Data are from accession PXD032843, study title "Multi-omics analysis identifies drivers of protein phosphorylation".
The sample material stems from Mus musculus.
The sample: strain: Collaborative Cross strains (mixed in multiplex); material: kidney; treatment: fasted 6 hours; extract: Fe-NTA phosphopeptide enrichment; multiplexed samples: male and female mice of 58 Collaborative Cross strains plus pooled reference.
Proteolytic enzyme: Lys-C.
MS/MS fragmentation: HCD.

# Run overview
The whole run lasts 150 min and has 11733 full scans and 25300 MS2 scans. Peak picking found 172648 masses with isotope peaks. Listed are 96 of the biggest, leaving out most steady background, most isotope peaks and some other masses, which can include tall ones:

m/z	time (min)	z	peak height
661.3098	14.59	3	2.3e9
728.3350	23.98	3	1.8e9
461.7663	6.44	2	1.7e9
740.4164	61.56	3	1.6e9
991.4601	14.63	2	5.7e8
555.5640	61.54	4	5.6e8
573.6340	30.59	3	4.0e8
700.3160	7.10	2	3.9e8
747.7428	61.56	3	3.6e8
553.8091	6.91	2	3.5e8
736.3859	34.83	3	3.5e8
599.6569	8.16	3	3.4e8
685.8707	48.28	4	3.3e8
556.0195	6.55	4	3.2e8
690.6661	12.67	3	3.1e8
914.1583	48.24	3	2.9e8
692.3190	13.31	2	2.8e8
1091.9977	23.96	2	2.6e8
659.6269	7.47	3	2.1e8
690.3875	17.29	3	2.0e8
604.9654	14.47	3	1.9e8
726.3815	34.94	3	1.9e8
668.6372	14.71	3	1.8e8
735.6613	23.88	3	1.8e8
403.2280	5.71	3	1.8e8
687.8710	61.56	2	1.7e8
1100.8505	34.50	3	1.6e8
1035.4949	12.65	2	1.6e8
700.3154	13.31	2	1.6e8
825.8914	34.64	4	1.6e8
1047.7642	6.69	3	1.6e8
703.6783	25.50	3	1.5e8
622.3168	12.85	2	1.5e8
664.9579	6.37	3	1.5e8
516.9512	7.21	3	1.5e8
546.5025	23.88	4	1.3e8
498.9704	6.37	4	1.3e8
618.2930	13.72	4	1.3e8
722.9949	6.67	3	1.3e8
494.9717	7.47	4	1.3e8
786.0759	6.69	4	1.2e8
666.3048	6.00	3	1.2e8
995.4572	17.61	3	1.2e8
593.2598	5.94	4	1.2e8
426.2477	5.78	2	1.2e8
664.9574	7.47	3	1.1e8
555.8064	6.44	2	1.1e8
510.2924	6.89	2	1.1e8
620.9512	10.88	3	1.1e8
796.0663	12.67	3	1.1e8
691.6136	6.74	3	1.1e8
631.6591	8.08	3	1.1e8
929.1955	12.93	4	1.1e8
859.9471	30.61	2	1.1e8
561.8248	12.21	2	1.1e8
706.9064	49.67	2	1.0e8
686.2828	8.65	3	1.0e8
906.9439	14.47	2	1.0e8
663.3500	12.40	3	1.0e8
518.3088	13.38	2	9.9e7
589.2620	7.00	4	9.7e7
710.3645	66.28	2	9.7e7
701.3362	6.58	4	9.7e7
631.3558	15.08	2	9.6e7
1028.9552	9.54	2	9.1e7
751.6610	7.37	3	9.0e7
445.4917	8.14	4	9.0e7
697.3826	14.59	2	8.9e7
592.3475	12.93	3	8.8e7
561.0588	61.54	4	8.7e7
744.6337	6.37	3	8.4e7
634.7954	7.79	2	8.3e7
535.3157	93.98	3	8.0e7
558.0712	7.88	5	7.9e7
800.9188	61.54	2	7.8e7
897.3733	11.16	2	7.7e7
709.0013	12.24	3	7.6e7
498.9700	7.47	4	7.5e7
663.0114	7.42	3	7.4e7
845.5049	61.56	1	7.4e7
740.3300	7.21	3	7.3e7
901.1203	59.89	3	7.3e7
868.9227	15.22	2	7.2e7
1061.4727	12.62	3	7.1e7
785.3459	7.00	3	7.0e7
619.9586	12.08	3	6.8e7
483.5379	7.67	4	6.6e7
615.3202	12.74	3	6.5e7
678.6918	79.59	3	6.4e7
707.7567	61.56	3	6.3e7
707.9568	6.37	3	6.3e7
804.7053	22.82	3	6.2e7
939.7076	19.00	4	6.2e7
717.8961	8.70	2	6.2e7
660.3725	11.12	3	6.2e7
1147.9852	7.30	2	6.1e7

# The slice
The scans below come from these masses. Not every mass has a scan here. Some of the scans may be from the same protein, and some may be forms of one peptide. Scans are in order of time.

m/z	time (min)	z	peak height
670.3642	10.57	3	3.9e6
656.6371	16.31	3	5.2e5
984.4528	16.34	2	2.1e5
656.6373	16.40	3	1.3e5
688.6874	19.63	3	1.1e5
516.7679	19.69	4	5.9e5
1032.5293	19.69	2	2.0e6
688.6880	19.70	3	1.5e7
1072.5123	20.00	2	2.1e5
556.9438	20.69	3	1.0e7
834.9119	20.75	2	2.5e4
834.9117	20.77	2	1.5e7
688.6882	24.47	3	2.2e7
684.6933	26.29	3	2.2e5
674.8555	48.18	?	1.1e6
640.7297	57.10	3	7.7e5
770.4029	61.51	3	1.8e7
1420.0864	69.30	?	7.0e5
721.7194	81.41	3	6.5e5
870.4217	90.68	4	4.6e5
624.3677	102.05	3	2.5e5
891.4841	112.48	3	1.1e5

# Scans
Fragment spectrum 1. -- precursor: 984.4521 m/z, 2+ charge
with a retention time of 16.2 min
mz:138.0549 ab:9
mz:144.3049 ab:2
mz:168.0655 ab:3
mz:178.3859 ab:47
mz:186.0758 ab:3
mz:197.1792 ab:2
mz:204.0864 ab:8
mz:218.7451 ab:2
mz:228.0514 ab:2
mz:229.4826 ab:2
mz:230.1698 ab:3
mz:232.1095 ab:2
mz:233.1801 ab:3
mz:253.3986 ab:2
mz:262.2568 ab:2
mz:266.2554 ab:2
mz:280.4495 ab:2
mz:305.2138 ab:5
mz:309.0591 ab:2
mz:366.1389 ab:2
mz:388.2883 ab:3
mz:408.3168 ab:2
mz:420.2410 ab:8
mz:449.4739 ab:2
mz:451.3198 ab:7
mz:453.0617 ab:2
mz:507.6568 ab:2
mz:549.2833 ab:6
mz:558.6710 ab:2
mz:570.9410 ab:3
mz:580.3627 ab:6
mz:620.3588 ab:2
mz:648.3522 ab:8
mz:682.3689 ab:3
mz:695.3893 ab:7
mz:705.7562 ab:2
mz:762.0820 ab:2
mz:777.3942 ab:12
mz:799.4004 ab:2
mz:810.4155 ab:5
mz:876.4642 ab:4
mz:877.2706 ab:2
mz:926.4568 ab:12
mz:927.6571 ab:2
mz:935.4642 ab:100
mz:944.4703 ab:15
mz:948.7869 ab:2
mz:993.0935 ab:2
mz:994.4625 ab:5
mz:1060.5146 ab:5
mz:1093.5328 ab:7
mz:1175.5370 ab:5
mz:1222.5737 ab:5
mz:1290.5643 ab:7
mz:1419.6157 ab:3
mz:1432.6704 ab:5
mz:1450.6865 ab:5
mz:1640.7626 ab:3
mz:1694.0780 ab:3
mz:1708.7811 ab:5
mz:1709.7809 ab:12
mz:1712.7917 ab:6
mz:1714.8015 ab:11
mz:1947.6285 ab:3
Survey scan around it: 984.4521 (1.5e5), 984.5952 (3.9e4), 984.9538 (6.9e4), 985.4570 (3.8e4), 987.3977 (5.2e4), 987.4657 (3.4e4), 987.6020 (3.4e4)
Top candidate: [TMTpro]-DEVEVS[Phospho]DDDEK[TMTpro] (confidence 0.99)
Peak assignments: [(451.3198, "y1"), (580.3627, "y2"), (695.3893, "y3"), (810.4155, "y4"), (1419.6157, "y9"), (420.2410, "b1"), (549.2833, "b2"), (648.3522, "b3"), (777.3942, "b4"), (876.4642, "b5"), (994.4625, "y6-H3PO4"), (1093.5328, "y7-H3PO4"), (1222.5737, "y8-H3PO4"), (1450.6865, "y10-H3PO4"), (1060.5146, "b7-H3PO4"), (1175.5370, "b8-H3PO4"), (1290.5643, "b9-H3PO4"), (620.3588, "a3"), (935.4642, "precursor-H3PO4++"), (305.2138, "intact tag")]

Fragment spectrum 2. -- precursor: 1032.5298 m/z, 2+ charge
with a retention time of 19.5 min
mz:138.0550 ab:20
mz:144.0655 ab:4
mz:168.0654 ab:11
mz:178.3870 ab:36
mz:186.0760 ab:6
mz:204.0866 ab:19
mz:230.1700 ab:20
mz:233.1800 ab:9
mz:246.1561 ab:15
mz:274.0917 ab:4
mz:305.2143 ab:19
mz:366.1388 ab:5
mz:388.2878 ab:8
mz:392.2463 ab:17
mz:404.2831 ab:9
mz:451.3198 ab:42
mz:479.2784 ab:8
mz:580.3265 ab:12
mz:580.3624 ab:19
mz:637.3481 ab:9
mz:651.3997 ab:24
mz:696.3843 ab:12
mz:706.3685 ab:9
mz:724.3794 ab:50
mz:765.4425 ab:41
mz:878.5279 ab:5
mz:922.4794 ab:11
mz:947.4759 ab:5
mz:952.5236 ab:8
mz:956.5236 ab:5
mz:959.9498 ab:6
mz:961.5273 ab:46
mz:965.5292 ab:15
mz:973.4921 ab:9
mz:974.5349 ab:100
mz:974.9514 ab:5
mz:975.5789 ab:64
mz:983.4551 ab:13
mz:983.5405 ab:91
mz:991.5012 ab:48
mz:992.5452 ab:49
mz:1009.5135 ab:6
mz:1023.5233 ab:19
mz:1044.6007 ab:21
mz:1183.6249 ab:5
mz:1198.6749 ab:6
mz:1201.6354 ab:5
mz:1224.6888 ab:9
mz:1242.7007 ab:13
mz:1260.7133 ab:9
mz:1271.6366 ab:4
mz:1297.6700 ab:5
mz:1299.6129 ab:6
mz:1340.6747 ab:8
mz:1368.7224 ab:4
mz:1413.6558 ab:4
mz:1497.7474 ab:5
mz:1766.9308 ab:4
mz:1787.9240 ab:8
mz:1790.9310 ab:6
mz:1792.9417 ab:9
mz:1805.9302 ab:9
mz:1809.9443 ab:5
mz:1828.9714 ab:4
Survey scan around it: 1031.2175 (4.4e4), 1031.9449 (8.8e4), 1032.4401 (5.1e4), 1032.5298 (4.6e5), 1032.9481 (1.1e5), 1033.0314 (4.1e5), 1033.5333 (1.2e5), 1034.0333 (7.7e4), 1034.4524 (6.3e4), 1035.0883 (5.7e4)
Top candidate: [TMTpro]-SSTGSPTS[Phospho]PINAEK[TMTpro] (confidence 0.99)
Peak assignments: [(451.3198, "y1"), (580.3624, "y2"), (651.3997, "y3"), (765.4425, "y4"), (878.5279, "y5"), (975.5789, "y6"), (1340.6747, "y9"), (392.2463, "b1"), (479.2784, "b2"), (580.3265, "b3"), (637.3481, "b4"), (724.3794, "b5"), (922.4794, "b7"), (1299.6129, "b10"), (1413.6558, "b11"), (1044.6007, "y7-H3PO4"), (1242.7007, "y9-H3PO4"), (706.3685, "b5-H2O"), (991.5012, "b8-H3PO4"), (1201.6354, "b10-H3PO4"), (696.3843, "a5"), (1271.6366, "a10"), (983.5405, "precursor-H3PO4++"), (1023.5233, "precursor-H2O++"), (305.2143, "intact tag")]

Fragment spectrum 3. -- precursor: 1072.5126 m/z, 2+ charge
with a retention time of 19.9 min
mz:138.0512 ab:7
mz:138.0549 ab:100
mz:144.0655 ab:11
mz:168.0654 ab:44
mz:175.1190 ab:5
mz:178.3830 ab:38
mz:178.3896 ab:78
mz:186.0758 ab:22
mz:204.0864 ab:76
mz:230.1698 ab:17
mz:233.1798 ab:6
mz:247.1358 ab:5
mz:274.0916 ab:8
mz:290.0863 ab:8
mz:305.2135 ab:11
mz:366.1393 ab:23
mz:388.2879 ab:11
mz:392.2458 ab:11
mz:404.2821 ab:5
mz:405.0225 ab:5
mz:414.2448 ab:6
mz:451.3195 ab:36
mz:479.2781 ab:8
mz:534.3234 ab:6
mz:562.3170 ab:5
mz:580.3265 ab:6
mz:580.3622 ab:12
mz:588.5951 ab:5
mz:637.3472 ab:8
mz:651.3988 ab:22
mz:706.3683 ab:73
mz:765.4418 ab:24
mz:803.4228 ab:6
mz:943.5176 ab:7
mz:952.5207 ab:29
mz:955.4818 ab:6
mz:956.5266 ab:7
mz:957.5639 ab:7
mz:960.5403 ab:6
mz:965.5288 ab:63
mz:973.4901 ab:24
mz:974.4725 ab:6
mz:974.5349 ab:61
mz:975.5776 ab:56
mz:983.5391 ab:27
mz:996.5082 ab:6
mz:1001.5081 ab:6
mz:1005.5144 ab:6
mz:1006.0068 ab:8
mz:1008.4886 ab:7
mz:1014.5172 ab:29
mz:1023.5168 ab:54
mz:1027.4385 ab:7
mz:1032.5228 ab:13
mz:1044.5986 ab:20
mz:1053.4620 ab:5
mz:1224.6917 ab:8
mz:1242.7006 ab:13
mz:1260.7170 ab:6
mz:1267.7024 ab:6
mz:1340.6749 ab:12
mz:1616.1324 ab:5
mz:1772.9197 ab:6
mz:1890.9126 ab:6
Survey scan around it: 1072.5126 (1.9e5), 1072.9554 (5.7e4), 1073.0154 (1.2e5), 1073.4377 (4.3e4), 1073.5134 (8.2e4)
Compared with scan 2, the neutral mass is about 79.97 Da heavier. The peaks in common include that scan's b3, b4, y1, y2, y3, y4, y6 and y9.
Top candidate: [TMTpro]-SSTGS[Phospho]PTS[Phospho]PINAEK[TMTpro] (confidence 0.98)
Peak assignments: [(451.3195, "y1"), (580.3622, "y2"), (651.3988, "y3"), (765.4418, "y4"), (975.5776, "y6"), (1340.6749, "y9"), (392.2458, "b1"), (479.2781, "b2"), (580.3265, "b3"), (637.3472, "b4"), (957.5639, "y6-H2O"), (1044.5986, "y7-H3PO4"), (1242.7006, "y9-H3PO4"), (562.3170, "b3-H2O"), (706.3683, "b5-H3PO4"), (803.4228, "b6-H3PO4"), (1023.5168, "precursor-H3PO4++"), (305.2135, "intact tag")]

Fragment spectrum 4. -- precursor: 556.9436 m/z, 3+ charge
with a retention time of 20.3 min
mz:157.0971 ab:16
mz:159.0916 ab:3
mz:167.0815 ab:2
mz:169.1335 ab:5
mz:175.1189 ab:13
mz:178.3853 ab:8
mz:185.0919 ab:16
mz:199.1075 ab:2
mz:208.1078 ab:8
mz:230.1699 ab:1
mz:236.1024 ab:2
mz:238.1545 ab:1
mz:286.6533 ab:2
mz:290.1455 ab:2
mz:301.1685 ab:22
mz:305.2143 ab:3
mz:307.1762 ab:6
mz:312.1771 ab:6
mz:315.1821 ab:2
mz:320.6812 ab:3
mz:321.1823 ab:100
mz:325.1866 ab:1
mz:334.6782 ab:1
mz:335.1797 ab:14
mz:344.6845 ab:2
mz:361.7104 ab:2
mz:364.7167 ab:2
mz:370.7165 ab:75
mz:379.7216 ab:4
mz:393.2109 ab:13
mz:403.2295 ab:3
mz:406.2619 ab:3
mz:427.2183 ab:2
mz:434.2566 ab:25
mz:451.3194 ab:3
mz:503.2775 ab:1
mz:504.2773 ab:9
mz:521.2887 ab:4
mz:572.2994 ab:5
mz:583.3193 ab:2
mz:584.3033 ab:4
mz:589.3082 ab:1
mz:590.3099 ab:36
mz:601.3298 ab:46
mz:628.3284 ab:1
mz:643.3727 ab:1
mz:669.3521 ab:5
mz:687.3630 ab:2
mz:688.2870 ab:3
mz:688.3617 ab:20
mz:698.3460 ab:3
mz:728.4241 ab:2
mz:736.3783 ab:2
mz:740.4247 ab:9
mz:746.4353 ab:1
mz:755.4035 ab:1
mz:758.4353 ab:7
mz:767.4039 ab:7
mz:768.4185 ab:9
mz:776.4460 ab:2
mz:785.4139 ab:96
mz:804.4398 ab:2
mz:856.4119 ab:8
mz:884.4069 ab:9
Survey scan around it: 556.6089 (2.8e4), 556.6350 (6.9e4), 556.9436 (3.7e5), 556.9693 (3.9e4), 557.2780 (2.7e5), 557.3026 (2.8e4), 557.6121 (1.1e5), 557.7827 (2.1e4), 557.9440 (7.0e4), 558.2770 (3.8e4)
Top candidate: [TMTpro]-ESS[Phospho]PVPSPTLDR (confidence 0.95)
Peak assignments: [(175.1189, "y1"), (290.1455, "y2"), (403.2295, "y3"), (504.2773, "y4"), (601.3298, "y5"), (301.1685, "y5++"), (688.3617, "y6"), (344.6845, "y6++"), (785.4139, "y7"), (393.2109, "y7++"), (434.2566, "b1"), (521.2887, "b2"), (688.2870, "b3"), (884.4069, "b5"), (583.3193, "y5-H2O"), (584.3033, "y5-NH3"), (767.4039, "y7-H2O"), (503.2775, "b2-H2O"), (590.3099, "b3-H3PO4"), (687.3630, "b4-H3PO4"), (406.2619, "a1"), (856.4119, "a5"), (157.0971, "internal PS-CO"), (167.0815, "internal PS-H2O"), (185.0919, "internal PS"), (199.1075, "internal PT"), (427.2183, "internal PTLD"), (305.2143, "intact tag")]

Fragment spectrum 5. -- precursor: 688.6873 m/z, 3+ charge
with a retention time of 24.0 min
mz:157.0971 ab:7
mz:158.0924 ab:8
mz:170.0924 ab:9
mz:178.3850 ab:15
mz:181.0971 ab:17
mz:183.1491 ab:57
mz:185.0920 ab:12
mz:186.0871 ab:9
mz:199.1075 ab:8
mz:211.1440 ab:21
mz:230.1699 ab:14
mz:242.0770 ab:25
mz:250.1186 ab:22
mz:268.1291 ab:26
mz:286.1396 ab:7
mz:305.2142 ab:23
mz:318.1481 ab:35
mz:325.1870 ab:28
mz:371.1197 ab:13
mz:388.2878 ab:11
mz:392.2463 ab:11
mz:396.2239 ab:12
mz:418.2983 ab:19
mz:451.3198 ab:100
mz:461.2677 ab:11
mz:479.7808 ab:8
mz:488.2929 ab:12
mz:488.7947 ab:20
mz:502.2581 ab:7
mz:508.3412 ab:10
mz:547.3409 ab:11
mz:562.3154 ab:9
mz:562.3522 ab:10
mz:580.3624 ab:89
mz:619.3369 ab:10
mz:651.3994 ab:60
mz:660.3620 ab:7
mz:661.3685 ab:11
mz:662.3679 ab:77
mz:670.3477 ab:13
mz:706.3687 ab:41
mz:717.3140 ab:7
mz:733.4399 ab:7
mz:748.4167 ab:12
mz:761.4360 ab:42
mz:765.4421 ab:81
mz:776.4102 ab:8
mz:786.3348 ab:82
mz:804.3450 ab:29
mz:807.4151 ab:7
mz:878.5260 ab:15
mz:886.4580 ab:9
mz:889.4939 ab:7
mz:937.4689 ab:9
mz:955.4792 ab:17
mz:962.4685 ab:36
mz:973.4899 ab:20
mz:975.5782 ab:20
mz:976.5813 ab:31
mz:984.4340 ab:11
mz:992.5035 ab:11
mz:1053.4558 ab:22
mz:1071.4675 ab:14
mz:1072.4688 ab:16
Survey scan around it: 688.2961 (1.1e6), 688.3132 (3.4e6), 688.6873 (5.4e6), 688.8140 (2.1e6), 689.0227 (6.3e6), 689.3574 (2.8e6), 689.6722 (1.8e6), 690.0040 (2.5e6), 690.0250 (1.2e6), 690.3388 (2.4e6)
The same neutral mass as scan 2, at another charge, but 5 min later. A modification may sit on another residue here, which would move the fragments between the two sites. Shared peaks include scan 2's b1, y1, y2, y3, y4, y5 and y6.
Top candidate: [TMTpro]-SS[Phospho]TGSPTSPINAEK[TMTpro] (confidence 0.80); or [TMTpro]-SST[Phospho]GSPTSPINAEK[TMTpro] (confidence 0.15)
These differ only in where the modification sits.
Peak assignments (top candidate): [(451.3198, "y1"), (580.3624, "y2"), (651.3994, "y3"), (765.4421, "y4"), (878.5260, "y5"), (975.5782, "y6"), (488.2929, "y6++"), (392.2463, "b1"), (717.3140, "b4"), (804.3450, "b5"), (562.3522, "y2-H2O"), (748.4167, "y4-NH3"), (479.7808, "y6-NH3++"), (461.2677, "b2-H3PO4"), (562.3154, "b3-H3PO4"), (619.3369, "b4-H3PO4"), (706.3687, "b5-H3PO4"), (786.3348, "b5-H2O"), (984.4340, "b7-H2O"), (1071.4675, "b8-H2O"), (157.0971, "internal SP-CO"), (158.0924, "internal NA-CO"), (181.0971, "internal PT-H2O"), (183.1491, "internal PI-CO"), (185.0920, "internal SP"), (186.0871, "internal NA"), (199.1075, "internal PT"), (211.1440, "internal PI"), (268.1291, "internal SPT-H2O"), (286.1396, "internal SPT"), (325.1870, "internal PIN"), (396.2239, "internal PINA"), (305.2142, "intact tag"), (1072.4688, "b8-H2O isotope")]

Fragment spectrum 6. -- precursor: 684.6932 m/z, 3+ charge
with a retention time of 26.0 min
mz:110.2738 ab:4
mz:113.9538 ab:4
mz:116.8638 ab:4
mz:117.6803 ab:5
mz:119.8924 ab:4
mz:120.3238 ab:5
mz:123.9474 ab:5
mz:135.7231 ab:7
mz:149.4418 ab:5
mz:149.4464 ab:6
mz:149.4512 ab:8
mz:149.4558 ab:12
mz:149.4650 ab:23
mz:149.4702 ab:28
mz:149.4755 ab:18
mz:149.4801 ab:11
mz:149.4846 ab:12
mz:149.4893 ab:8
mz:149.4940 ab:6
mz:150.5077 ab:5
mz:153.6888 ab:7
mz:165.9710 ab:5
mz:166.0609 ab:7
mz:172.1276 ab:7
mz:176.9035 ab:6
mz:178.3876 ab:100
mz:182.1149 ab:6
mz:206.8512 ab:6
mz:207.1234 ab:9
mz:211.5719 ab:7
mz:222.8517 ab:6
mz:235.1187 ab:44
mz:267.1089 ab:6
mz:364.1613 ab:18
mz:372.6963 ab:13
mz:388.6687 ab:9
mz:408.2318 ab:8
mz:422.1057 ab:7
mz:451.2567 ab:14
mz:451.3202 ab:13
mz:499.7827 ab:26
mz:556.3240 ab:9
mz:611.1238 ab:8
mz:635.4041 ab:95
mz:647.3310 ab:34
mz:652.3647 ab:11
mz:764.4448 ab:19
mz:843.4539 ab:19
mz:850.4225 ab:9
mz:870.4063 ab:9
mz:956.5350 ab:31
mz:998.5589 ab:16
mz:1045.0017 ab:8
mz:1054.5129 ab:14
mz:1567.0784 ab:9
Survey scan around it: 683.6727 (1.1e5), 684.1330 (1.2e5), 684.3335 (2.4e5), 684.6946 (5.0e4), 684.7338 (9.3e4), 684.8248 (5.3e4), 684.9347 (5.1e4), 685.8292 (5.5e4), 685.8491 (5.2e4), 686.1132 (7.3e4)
Top candidate: [TMTpro]-SEGS[Phospho]PVLPHEPSK[TMTpro] (confidence 0.85); or [TMTpro]-S[Phospho]EGSPVLPHEPSK[TMTpro] (confidence 0.15)
These differ only in where the modification sits.
Peak assignments (top candidate): [(451.3202, "y1"), (635.4041, "y3"), (764.4448, "y4"), (451.2567, "y5++"), (998.5589, "y6"), (499.7827, "y6++"), (556.3240, "y7++"), (1054.5129, "b7"), (647.3310, "b4-H3PO4"), (843.4539, "b6-H3PO4"), (956.5350, "b7-H3PO4"), (364.1613, "internal PHE")]

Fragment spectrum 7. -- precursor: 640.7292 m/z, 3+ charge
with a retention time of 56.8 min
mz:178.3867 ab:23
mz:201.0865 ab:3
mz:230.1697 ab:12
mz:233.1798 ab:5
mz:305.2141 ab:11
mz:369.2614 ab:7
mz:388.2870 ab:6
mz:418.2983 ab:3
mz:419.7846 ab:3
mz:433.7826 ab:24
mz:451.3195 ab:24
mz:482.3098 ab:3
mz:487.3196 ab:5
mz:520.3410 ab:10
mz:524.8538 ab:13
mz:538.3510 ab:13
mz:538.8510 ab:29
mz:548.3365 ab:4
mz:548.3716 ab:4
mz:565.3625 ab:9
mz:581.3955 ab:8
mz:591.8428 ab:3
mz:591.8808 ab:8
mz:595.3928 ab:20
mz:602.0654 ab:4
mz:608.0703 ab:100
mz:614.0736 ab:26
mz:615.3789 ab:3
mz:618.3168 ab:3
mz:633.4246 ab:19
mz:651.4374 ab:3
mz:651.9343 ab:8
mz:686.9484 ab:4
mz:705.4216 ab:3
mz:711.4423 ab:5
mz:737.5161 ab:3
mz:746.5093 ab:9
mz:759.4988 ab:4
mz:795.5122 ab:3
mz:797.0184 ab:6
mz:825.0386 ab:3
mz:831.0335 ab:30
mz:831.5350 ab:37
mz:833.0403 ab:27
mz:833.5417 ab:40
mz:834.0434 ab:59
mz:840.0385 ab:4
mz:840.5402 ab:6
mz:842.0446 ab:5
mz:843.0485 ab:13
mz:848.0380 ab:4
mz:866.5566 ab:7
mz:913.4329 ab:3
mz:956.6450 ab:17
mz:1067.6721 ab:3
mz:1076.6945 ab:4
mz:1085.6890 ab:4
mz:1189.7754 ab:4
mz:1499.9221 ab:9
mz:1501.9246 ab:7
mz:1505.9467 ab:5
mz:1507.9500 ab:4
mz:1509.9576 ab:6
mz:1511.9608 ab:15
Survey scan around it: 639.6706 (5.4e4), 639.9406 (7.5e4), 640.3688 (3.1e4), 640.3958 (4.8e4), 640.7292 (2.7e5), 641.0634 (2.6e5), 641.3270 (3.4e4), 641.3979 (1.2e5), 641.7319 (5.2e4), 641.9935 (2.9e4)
Top candidate: [TMTpro]-K[TMTpro]EPLIIS[Phospho]K[TMTpro] (confidence 0.65); or [TMTpro]-K[TMTpro]EPLILS[Phospho]K[TMTpro] (confidence 0.35)
Leucine and isoleucine cannot be told apart here.
Peak assignments (top candidate): [(451.3195, "y1"), (618.3168, "y2"), (737.5161, "b1"), (369.2614, "b1++"), (866.5566, "b2"), (433.7826, "b2++"), (482.3098, "b3++"), (1076.6945, "b4"), (538.8510, "b4++"), (1189.7754, "b5"), (595.3928, "b5++"), (651.9343, "b6++"), (520.3410, "y2-H3PO4"), (633.4246, "y3-H3PO4"), (746.5093, "y4-H3PO4"), (956.6450, "y6-H3PO4"), (1085.6890, "y7-H3PO4"), (608.0703, "precursor-H3PO4+++"), (305.2141, "intact tag")]

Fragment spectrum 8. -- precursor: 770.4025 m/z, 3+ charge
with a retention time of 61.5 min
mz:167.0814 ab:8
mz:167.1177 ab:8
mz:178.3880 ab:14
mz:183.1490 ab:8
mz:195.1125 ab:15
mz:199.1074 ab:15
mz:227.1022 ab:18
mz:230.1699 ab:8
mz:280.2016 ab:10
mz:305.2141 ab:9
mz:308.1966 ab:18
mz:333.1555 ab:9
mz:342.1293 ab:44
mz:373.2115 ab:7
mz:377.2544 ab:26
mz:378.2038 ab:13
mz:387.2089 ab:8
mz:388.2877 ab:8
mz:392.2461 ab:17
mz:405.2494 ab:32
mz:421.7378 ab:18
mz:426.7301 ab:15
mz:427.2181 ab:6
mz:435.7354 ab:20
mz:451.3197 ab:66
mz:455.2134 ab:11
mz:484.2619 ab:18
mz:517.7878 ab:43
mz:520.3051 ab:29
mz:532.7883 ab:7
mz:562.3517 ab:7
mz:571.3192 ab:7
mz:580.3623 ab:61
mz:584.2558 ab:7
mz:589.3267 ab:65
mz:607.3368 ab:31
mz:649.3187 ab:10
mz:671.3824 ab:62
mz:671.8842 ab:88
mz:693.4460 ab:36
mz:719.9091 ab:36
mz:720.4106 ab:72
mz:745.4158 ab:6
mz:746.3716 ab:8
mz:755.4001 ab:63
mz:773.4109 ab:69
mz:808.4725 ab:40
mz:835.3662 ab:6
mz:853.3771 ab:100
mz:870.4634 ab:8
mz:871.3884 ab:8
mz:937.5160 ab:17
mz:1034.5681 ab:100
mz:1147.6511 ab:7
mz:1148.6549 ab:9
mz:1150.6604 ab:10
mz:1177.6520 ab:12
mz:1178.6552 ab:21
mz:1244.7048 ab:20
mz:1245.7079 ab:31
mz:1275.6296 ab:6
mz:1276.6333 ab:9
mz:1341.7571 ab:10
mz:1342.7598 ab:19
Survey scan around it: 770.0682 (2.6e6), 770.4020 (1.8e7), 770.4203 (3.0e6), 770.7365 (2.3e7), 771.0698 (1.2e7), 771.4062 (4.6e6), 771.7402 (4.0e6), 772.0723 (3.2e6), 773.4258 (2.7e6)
Top candidate: [TMTpro]-SQS[Phospho]PSPPPLPEDLEK[TMTpro] (confidence 0.98)
Peak assignments: [(451.3197, "y1"), (580.3623, "y2"), (693.4460, "y3"), (808.4725, "y4"), (937.5160, "y5"), (1034.5681, "y6"), (517.7878, "y6++"), (1147.6511, "y7"), (1244.7048, "y8"), (1341.7571, "y9"), (671.3824, "y9++"), (719.9091, "y10++"), (392.2461, "b1"), (520.3051, "b2"), (871.3884, "b5"), (1275.6296, "b9"), (562.3517, "y2-H2O"), (589.3267, "b3-H3PO4"), (773.4109, "b5-H3PO4"), (853.3771, "b5-H2O"), (870.4634, "b6-H3PO4"), (1177.6520, "b9-H3PO4"), (167.1177, "internal PP-CO"), (195.1125, "internal PP"), (199.1074, "internal PE-CO"), (227.1022, "internal PE"), (308.1966, "internal PPL"), (342.1293, "internal PED"), (405.2494, "internal PPPL"), (455.2134, "internal LPED"), (584.2558, "internal PEDLE"), (649.3187, "internal PPLPED"), (305.2141, "intact tag"), (671.8842, "y9++ isotope"), (1148.6549, "y7 isotope"), (1276.6333, "b9 isotope")]

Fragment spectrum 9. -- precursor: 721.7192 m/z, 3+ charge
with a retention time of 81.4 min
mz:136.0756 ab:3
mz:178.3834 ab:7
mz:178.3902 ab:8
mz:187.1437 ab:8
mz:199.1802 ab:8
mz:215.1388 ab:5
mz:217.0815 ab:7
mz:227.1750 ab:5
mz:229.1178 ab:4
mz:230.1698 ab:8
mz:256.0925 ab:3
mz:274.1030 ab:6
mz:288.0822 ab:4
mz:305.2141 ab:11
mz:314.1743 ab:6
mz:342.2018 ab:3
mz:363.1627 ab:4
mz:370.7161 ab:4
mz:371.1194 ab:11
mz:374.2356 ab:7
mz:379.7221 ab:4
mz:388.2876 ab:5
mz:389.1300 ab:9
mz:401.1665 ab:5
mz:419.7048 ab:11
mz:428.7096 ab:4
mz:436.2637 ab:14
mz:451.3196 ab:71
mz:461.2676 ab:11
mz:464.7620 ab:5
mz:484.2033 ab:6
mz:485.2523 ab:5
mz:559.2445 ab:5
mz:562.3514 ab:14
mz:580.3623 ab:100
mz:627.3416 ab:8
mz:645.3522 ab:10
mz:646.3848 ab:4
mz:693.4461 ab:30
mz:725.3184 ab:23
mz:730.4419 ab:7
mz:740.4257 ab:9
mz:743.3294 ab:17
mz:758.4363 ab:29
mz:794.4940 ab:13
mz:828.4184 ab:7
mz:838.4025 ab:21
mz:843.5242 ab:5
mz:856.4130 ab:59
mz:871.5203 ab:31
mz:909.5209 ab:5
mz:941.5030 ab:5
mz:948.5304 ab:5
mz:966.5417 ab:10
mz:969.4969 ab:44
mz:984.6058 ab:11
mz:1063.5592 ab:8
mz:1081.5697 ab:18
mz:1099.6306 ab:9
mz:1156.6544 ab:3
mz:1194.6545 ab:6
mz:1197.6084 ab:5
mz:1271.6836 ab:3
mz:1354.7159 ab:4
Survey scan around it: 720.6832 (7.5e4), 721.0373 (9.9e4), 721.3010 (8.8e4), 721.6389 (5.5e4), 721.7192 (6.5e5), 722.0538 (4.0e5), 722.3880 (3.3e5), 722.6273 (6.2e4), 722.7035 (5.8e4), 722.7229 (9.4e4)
Top candidate: [TMTpro]-SS[Phospho]PSLLIDGDTLEK[TMTpro] (confidence 0.50); or [TMTpro]-S[Phospho]SPSLLIDGDTLEK[TMTpro] (confidence 0.50)
These differ only in where the modification sits.
Peak assignments (top candidate): [(451.3196, "y1"), (580.3623, "y2"), (693.4461, "y3"), (794.4940, "y4"), (909.5209, "y5"), (966.5417, "y6"), (1081.5697, "y7"), (1194.6545, "y8"), (559.2445, "b2"), (743.3294, "b4"), (856.4130, "b5"), (969.4969, "b6"), (1197.6084, "b8"), (562.3514, "y2-H2O"), (948.5304, "y6-H2O"), (1063.5592, "y7-H2O"), (461.2676, "b2-H3PO4"), (645.3522, "b4-H3PO4"), (725.3184, "b4-H2O"), (758.4363, "b5-H3PO4"), (838.4025, "b5-H2O"), (871.5203, "b6-H3PO4"), (984.6058, "b7-H3PO4"), (1099.6306, "b8-H3PO4"), (1156.6544, "b9-H3PO4"), (1271.6836, "b10-H3PO4"), (828.4184, "a5"), (941.5030, "a6"), (187.1437, "internal TL-CO"), (199.1802, "internal LL-CO"), (215.1388, "internal TL"), (217.0815, "internal DT"), (227.1750, "internal LL"), (229.1178, "internal ID"), (256.0925, "internal GDT-H2O"), (274.1030, "internal GDT"), (288.0822, "internal DGD"), (342.2018, "internal LID"), (389.1300, "internal DGDT"), (401.1665, "internal IDGD"), (305.2141, "intact tag")]

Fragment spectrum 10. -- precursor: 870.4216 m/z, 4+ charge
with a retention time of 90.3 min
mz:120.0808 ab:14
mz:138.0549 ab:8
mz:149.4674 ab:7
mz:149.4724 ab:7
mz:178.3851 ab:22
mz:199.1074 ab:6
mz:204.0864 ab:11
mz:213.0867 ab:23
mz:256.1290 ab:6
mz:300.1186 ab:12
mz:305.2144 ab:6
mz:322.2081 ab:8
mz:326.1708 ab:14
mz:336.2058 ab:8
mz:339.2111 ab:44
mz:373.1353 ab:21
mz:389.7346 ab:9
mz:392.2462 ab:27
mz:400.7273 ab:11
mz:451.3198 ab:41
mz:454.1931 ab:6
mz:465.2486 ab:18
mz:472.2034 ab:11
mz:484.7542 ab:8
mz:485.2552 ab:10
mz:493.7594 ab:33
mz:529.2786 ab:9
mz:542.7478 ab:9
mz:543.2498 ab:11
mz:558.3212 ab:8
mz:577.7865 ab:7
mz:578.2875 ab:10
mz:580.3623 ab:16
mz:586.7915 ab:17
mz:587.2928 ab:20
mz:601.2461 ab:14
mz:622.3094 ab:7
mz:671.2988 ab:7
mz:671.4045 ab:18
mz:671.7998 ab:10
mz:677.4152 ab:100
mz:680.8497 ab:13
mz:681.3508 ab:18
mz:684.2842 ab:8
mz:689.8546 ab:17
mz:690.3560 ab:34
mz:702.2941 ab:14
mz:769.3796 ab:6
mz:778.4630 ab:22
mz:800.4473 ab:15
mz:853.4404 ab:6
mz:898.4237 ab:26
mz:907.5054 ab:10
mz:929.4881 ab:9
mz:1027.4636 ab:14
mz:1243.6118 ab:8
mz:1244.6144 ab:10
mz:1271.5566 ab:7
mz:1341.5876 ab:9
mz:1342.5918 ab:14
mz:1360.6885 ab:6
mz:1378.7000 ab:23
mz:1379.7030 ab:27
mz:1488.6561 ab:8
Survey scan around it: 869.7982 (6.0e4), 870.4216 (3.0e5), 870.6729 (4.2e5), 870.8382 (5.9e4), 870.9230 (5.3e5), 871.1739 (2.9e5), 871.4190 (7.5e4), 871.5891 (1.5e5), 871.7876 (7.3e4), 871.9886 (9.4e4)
Top candidate: [TMTpro]-SPS[Phospho]LEEGADAFISSPDIPGTSEETPEK[TMTpro] (confidence 0.85); or [TMTpro]-S[Phospho]PSLEEGADAFISSPDIPGTSEETPEK[TMTpro] (confidence 0.10)
These differ only in where the modification sits.
Peak assignments (top candidate): [(451.3198, "y1"), (580.3623, "y2"), (677.4152, "y3"), (339.2111, "y3++"), (778.4630, "y4"), (389.7346, "y4++"), (907.5054, "y5"), (1378.7000, "y10"), (689.8546, "y10++"), (392.2462, "b1"), (769.3796, "b4"), (898.4237, "b5"), (1027.4636, "b6"), (1341.5876, "b10"), (1488.6561, "b11"), (1360.6885, "y10-H2O"), (680.8497, "y10-H2O++"), (558.3212, "b3-H3PO4"), (671.4045, "b4-H3PO4"), (800.4473, "b5-H3PO4"), (929.4881, "b6-H3PO4"), (1243.6118, "b10-H3PO4"), (199.1074, "internal TP"), (213.0867, "internal PD"), (256.1290, "internal PGT"), (300.1186, "internal SPD"), (326.1708, "internal PDI"), (373.1353, "internal EGAD"), (472.2034, "internal PGTSE"), (601.2461, "internal PGTSEE"), (120.0808, "imm. F"), (305.2144, "intact tag"), (681.3508, "y10-H2O++ isotope"), (1244.6144, "b10-H3PO4 isotope"), (1342.5918, "b10 isotope"), (1379.7030, "y10 isotope")]

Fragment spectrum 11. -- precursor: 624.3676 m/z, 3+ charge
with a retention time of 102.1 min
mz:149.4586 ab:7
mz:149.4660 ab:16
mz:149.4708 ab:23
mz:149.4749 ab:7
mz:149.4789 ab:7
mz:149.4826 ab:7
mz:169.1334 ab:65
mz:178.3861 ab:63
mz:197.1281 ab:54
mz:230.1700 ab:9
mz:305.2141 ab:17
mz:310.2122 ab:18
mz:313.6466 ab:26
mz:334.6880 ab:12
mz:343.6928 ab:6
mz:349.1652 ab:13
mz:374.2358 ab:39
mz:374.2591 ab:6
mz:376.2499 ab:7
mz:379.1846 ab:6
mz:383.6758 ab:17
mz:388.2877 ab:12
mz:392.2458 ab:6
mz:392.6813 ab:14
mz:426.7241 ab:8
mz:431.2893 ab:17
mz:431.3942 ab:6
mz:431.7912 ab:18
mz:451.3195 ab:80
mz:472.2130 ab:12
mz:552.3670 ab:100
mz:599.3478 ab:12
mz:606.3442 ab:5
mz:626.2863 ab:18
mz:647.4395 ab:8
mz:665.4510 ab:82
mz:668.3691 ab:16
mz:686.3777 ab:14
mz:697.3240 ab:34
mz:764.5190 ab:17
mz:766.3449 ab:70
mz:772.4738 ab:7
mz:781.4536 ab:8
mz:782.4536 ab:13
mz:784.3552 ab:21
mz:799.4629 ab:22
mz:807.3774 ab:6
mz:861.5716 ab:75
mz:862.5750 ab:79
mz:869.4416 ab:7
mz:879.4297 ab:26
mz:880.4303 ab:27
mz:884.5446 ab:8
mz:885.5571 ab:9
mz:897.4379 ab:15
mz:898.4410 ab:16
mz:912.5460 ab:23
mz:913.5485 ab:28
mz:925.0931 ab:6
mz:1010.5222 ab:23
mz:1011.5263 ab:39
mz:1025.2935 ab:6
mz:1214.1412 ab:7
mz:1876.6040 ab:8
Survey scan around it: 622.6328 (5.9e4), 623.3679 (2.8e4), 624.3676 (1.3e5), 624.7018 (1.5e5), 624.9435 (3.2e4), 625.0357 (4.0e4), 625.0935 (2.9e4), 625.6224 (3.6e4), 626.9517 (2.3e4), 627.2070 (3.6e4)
Top candidate: [TMTpro]-S[Phospho]PGASLLPVLTK[TMTpro] (confidence 0.99)
Peak assignments: [(451.3195, "y1"), (552.3670, "y2"), (665.4510, "y3"), (764.5190, "y4"), (861.5716, "y5"), (431.2893, "y5++"), (472.2130, "b1"), (626.2863, "b3"), (697.3240, "b4"), (784.3552, "b5"), (897.4379, "b6"), (1010.5222, "b7"), (647.4395, "y3-H2O"), (599.3478, "b4-H3PO4"), (686.3777, "b5-H3PO4"), (766.3449, "b5-H2O"), (799.4629, "b6-H3PO4"), (879.4297, "b6-H2O"), (912.5460, "b7-H3PO4"), (869.4416, "a6"), (169.1334, "internal PV-CO"), (197.1281, "internal PV"), (310.2122, "internal LPV"), (305.2141, "intact tag"), (431.7912, "y5++ isotope"), (862.5750, "y5 isotope"), (880.4303, "b6-H2O isotope"), (898.4410, "b6 isotope")]

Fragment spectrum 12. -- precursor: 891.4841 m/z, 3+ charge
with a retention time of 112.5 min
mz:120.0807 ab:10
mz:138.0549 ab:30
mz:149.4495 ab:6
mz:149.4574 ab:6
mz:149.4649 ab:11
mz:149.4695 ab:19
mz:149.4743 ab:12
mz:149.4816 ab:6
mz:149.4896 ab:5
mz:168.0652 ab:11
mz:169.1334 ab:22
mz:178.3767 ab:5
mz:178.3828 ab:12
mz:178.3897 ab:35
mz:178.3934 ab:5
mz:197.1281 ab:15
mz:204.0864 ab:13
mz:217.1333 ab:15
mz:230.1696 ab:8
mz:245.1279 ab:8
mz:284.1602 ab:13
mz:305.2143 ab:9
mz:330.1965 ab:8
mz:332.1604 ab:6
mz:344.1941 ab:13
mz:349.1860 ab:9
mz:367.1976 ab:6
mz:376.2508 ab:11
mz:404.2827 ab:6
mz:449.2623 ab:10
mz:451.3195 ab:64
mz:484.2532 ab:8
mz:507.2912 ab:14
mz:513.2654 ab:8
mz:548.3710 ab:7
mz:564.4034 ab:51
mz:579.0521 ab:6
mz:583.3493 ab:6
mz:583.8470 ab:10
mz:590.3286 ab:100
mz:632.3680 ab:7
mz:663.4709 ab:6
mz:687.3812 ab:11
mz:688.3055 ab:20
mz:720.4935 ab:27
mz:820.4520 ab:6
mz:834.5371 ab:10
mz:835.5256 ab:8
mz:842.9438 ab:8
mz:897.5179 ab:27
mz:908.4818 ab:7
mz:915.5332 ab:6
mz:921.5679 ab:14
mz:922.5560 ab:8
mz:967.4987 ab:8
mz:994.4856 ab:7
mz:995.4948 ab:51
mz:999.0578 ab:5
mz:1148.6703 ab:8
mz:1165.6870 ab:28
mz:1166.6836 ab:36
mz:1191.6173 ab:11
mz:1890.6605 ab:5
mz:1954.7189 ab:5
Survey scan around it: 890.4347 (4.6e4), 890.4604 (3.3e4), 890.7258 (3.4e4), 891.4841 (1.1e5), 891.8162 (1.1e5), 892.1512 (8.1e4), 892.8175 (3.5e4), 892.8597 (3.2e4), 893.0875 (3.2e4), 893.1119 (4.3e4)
Top candidate: [TMTpro]-AMT[Phospho]PPLPVSTQPFSNGVLK[TMTpro] (confidence 0.99)
Peak assignments: [(451.3195, "y1"), (564.4034, "y2"), (663.4709, "y3"), (720.4935, "y4"), (834.5371, "y5"), (921.5679, "y6"), (1165.6870, "y8"), (583.3493, "y8++"), (376.2508, "b1"), (507.2912, "b2"), (688.3055, "b3"), (995.4948, "b6"), (1191.6173, "b8"), (1148.6703, "y8-NH3"), (590.3286, "b3-H3PO4"), (687.3812, "b4-H3PO4"), (897.5179, "b6-H3PO4"), (967.4987, "a6"), (169.1334, "internal PV-CO"), (197.1281, "internal PV"), (217.1333, "internal PF-CO"), (245.1279, "internal PF"), (284.1602, "internal PVS"), (332.1604, "internal PFS"), (513.2654, "internal PVSTQ"), (120.0807, "imm. F"), (305.2143, "intact tag"), (922.5560, "y6 isotope"), (1166.6836, "y8 isotope")]

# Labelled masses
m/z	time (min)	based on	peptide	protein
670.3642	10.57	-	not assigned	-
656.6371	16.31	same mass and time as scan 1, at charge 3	[TMTpro]-DEVEVS[Phospho]DDDEK[TMTpro]	Mylk
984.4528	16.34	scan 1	[TMTpro]-DEVEVS[Phospho]DDDEK[TMTpro]	Mylk
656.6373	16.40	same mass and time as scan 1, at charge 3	[TMTpro]-DEVEVS[Phospho]DDDEK[TMTpro]	Mylk
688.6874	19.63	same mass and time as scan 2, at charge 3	[TMTpro]-SSTGSPTS[Phospho]PINAEK[TMTpro]	Mylk
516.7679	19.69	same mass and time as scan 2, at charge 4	[TMTpro]-SSTGSPTS[Phospho]PINAEK[TMTpro]	Mylk
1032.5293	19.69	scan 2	[TMTpro]-SSTGSPTS[Phospho]PINAEK[TMTpro]	Mylk
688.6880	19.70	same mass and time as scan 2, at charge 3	[TMTpro]-SSTGSPTS[Phospho]PINAEK[TMTpro]	Mylk
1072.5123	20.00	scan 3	[TMTpro]-SSTGS[Phospho]PTS[Phospho]PINAEK[TMTpro]	Mylk
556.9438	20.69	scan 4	[TMTpro]-ESS[Phospho]PVPSPTLDR	Sptbn1
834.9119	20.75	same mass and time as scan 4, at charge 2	[TMTpro]-ESS[Phospho]PVPSPTLDR	Sptbn1
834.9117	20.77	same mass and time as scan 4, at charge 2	[TMTpro]-ESS[Phospho]PVPSPTLDR	Sptbn1
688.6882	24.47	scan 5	[TMTpro]-SS[Phospho]TGSPTSPINAEK[TMTpro] (site uncertain)	Mylk
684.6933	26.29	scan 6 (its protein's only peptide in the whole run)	[TMTpro]-SEGS[Phospho]PVLPHEPSK[TMTpro] (site uncertain)	Tnik (rests on one peptide)
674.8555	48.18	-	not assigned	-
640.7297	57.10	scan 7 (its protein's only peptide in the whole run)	[TMTpro]-K[TMTpro]EPLIIS[Phospho]K[TMTpro] (I or L uncertain)	Cdh6 (or a close relative) (rests on one peptide)
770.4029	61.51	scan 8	[TMTpro]-SQS[Phospho]PSPPPLPEDLEK[TMTpro]	Acin1
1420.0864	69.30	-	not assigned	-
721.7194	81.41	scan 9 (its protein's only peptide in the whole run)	[TMTpro]-SS[Phospho]PSLLIDGDTLEK[TMTpro] (site uncertain)	Fgd5 (rests on one peptide)
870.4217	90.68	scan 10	[TMTpro]-SPS[Phospho]LEEGADAFISSPDIPGTSEETPEK[TMTpro] (site uncertain)	Slc43a1
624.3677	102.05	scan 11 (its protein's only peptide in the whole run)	[TMTpro]-S[Phospho]PGASLLPVLTK[TMTpro]	Tkfc (rests on one peptide)
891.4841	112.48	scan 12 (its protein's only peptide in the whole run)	[TMTpro]-AMT[Phospho]PPLPVSTQPFSNGVLK[TMTpro]	Akap1 (rests on one peptide)

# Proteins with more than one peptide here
- Scans 1, 2, 3 and 5: 2 peptides of Myosin light chain kinase, smooth muscle (Mylk, Q6PDN3). These scans cover residues 1455-1465 and 1794-1807 of its 1941 residues.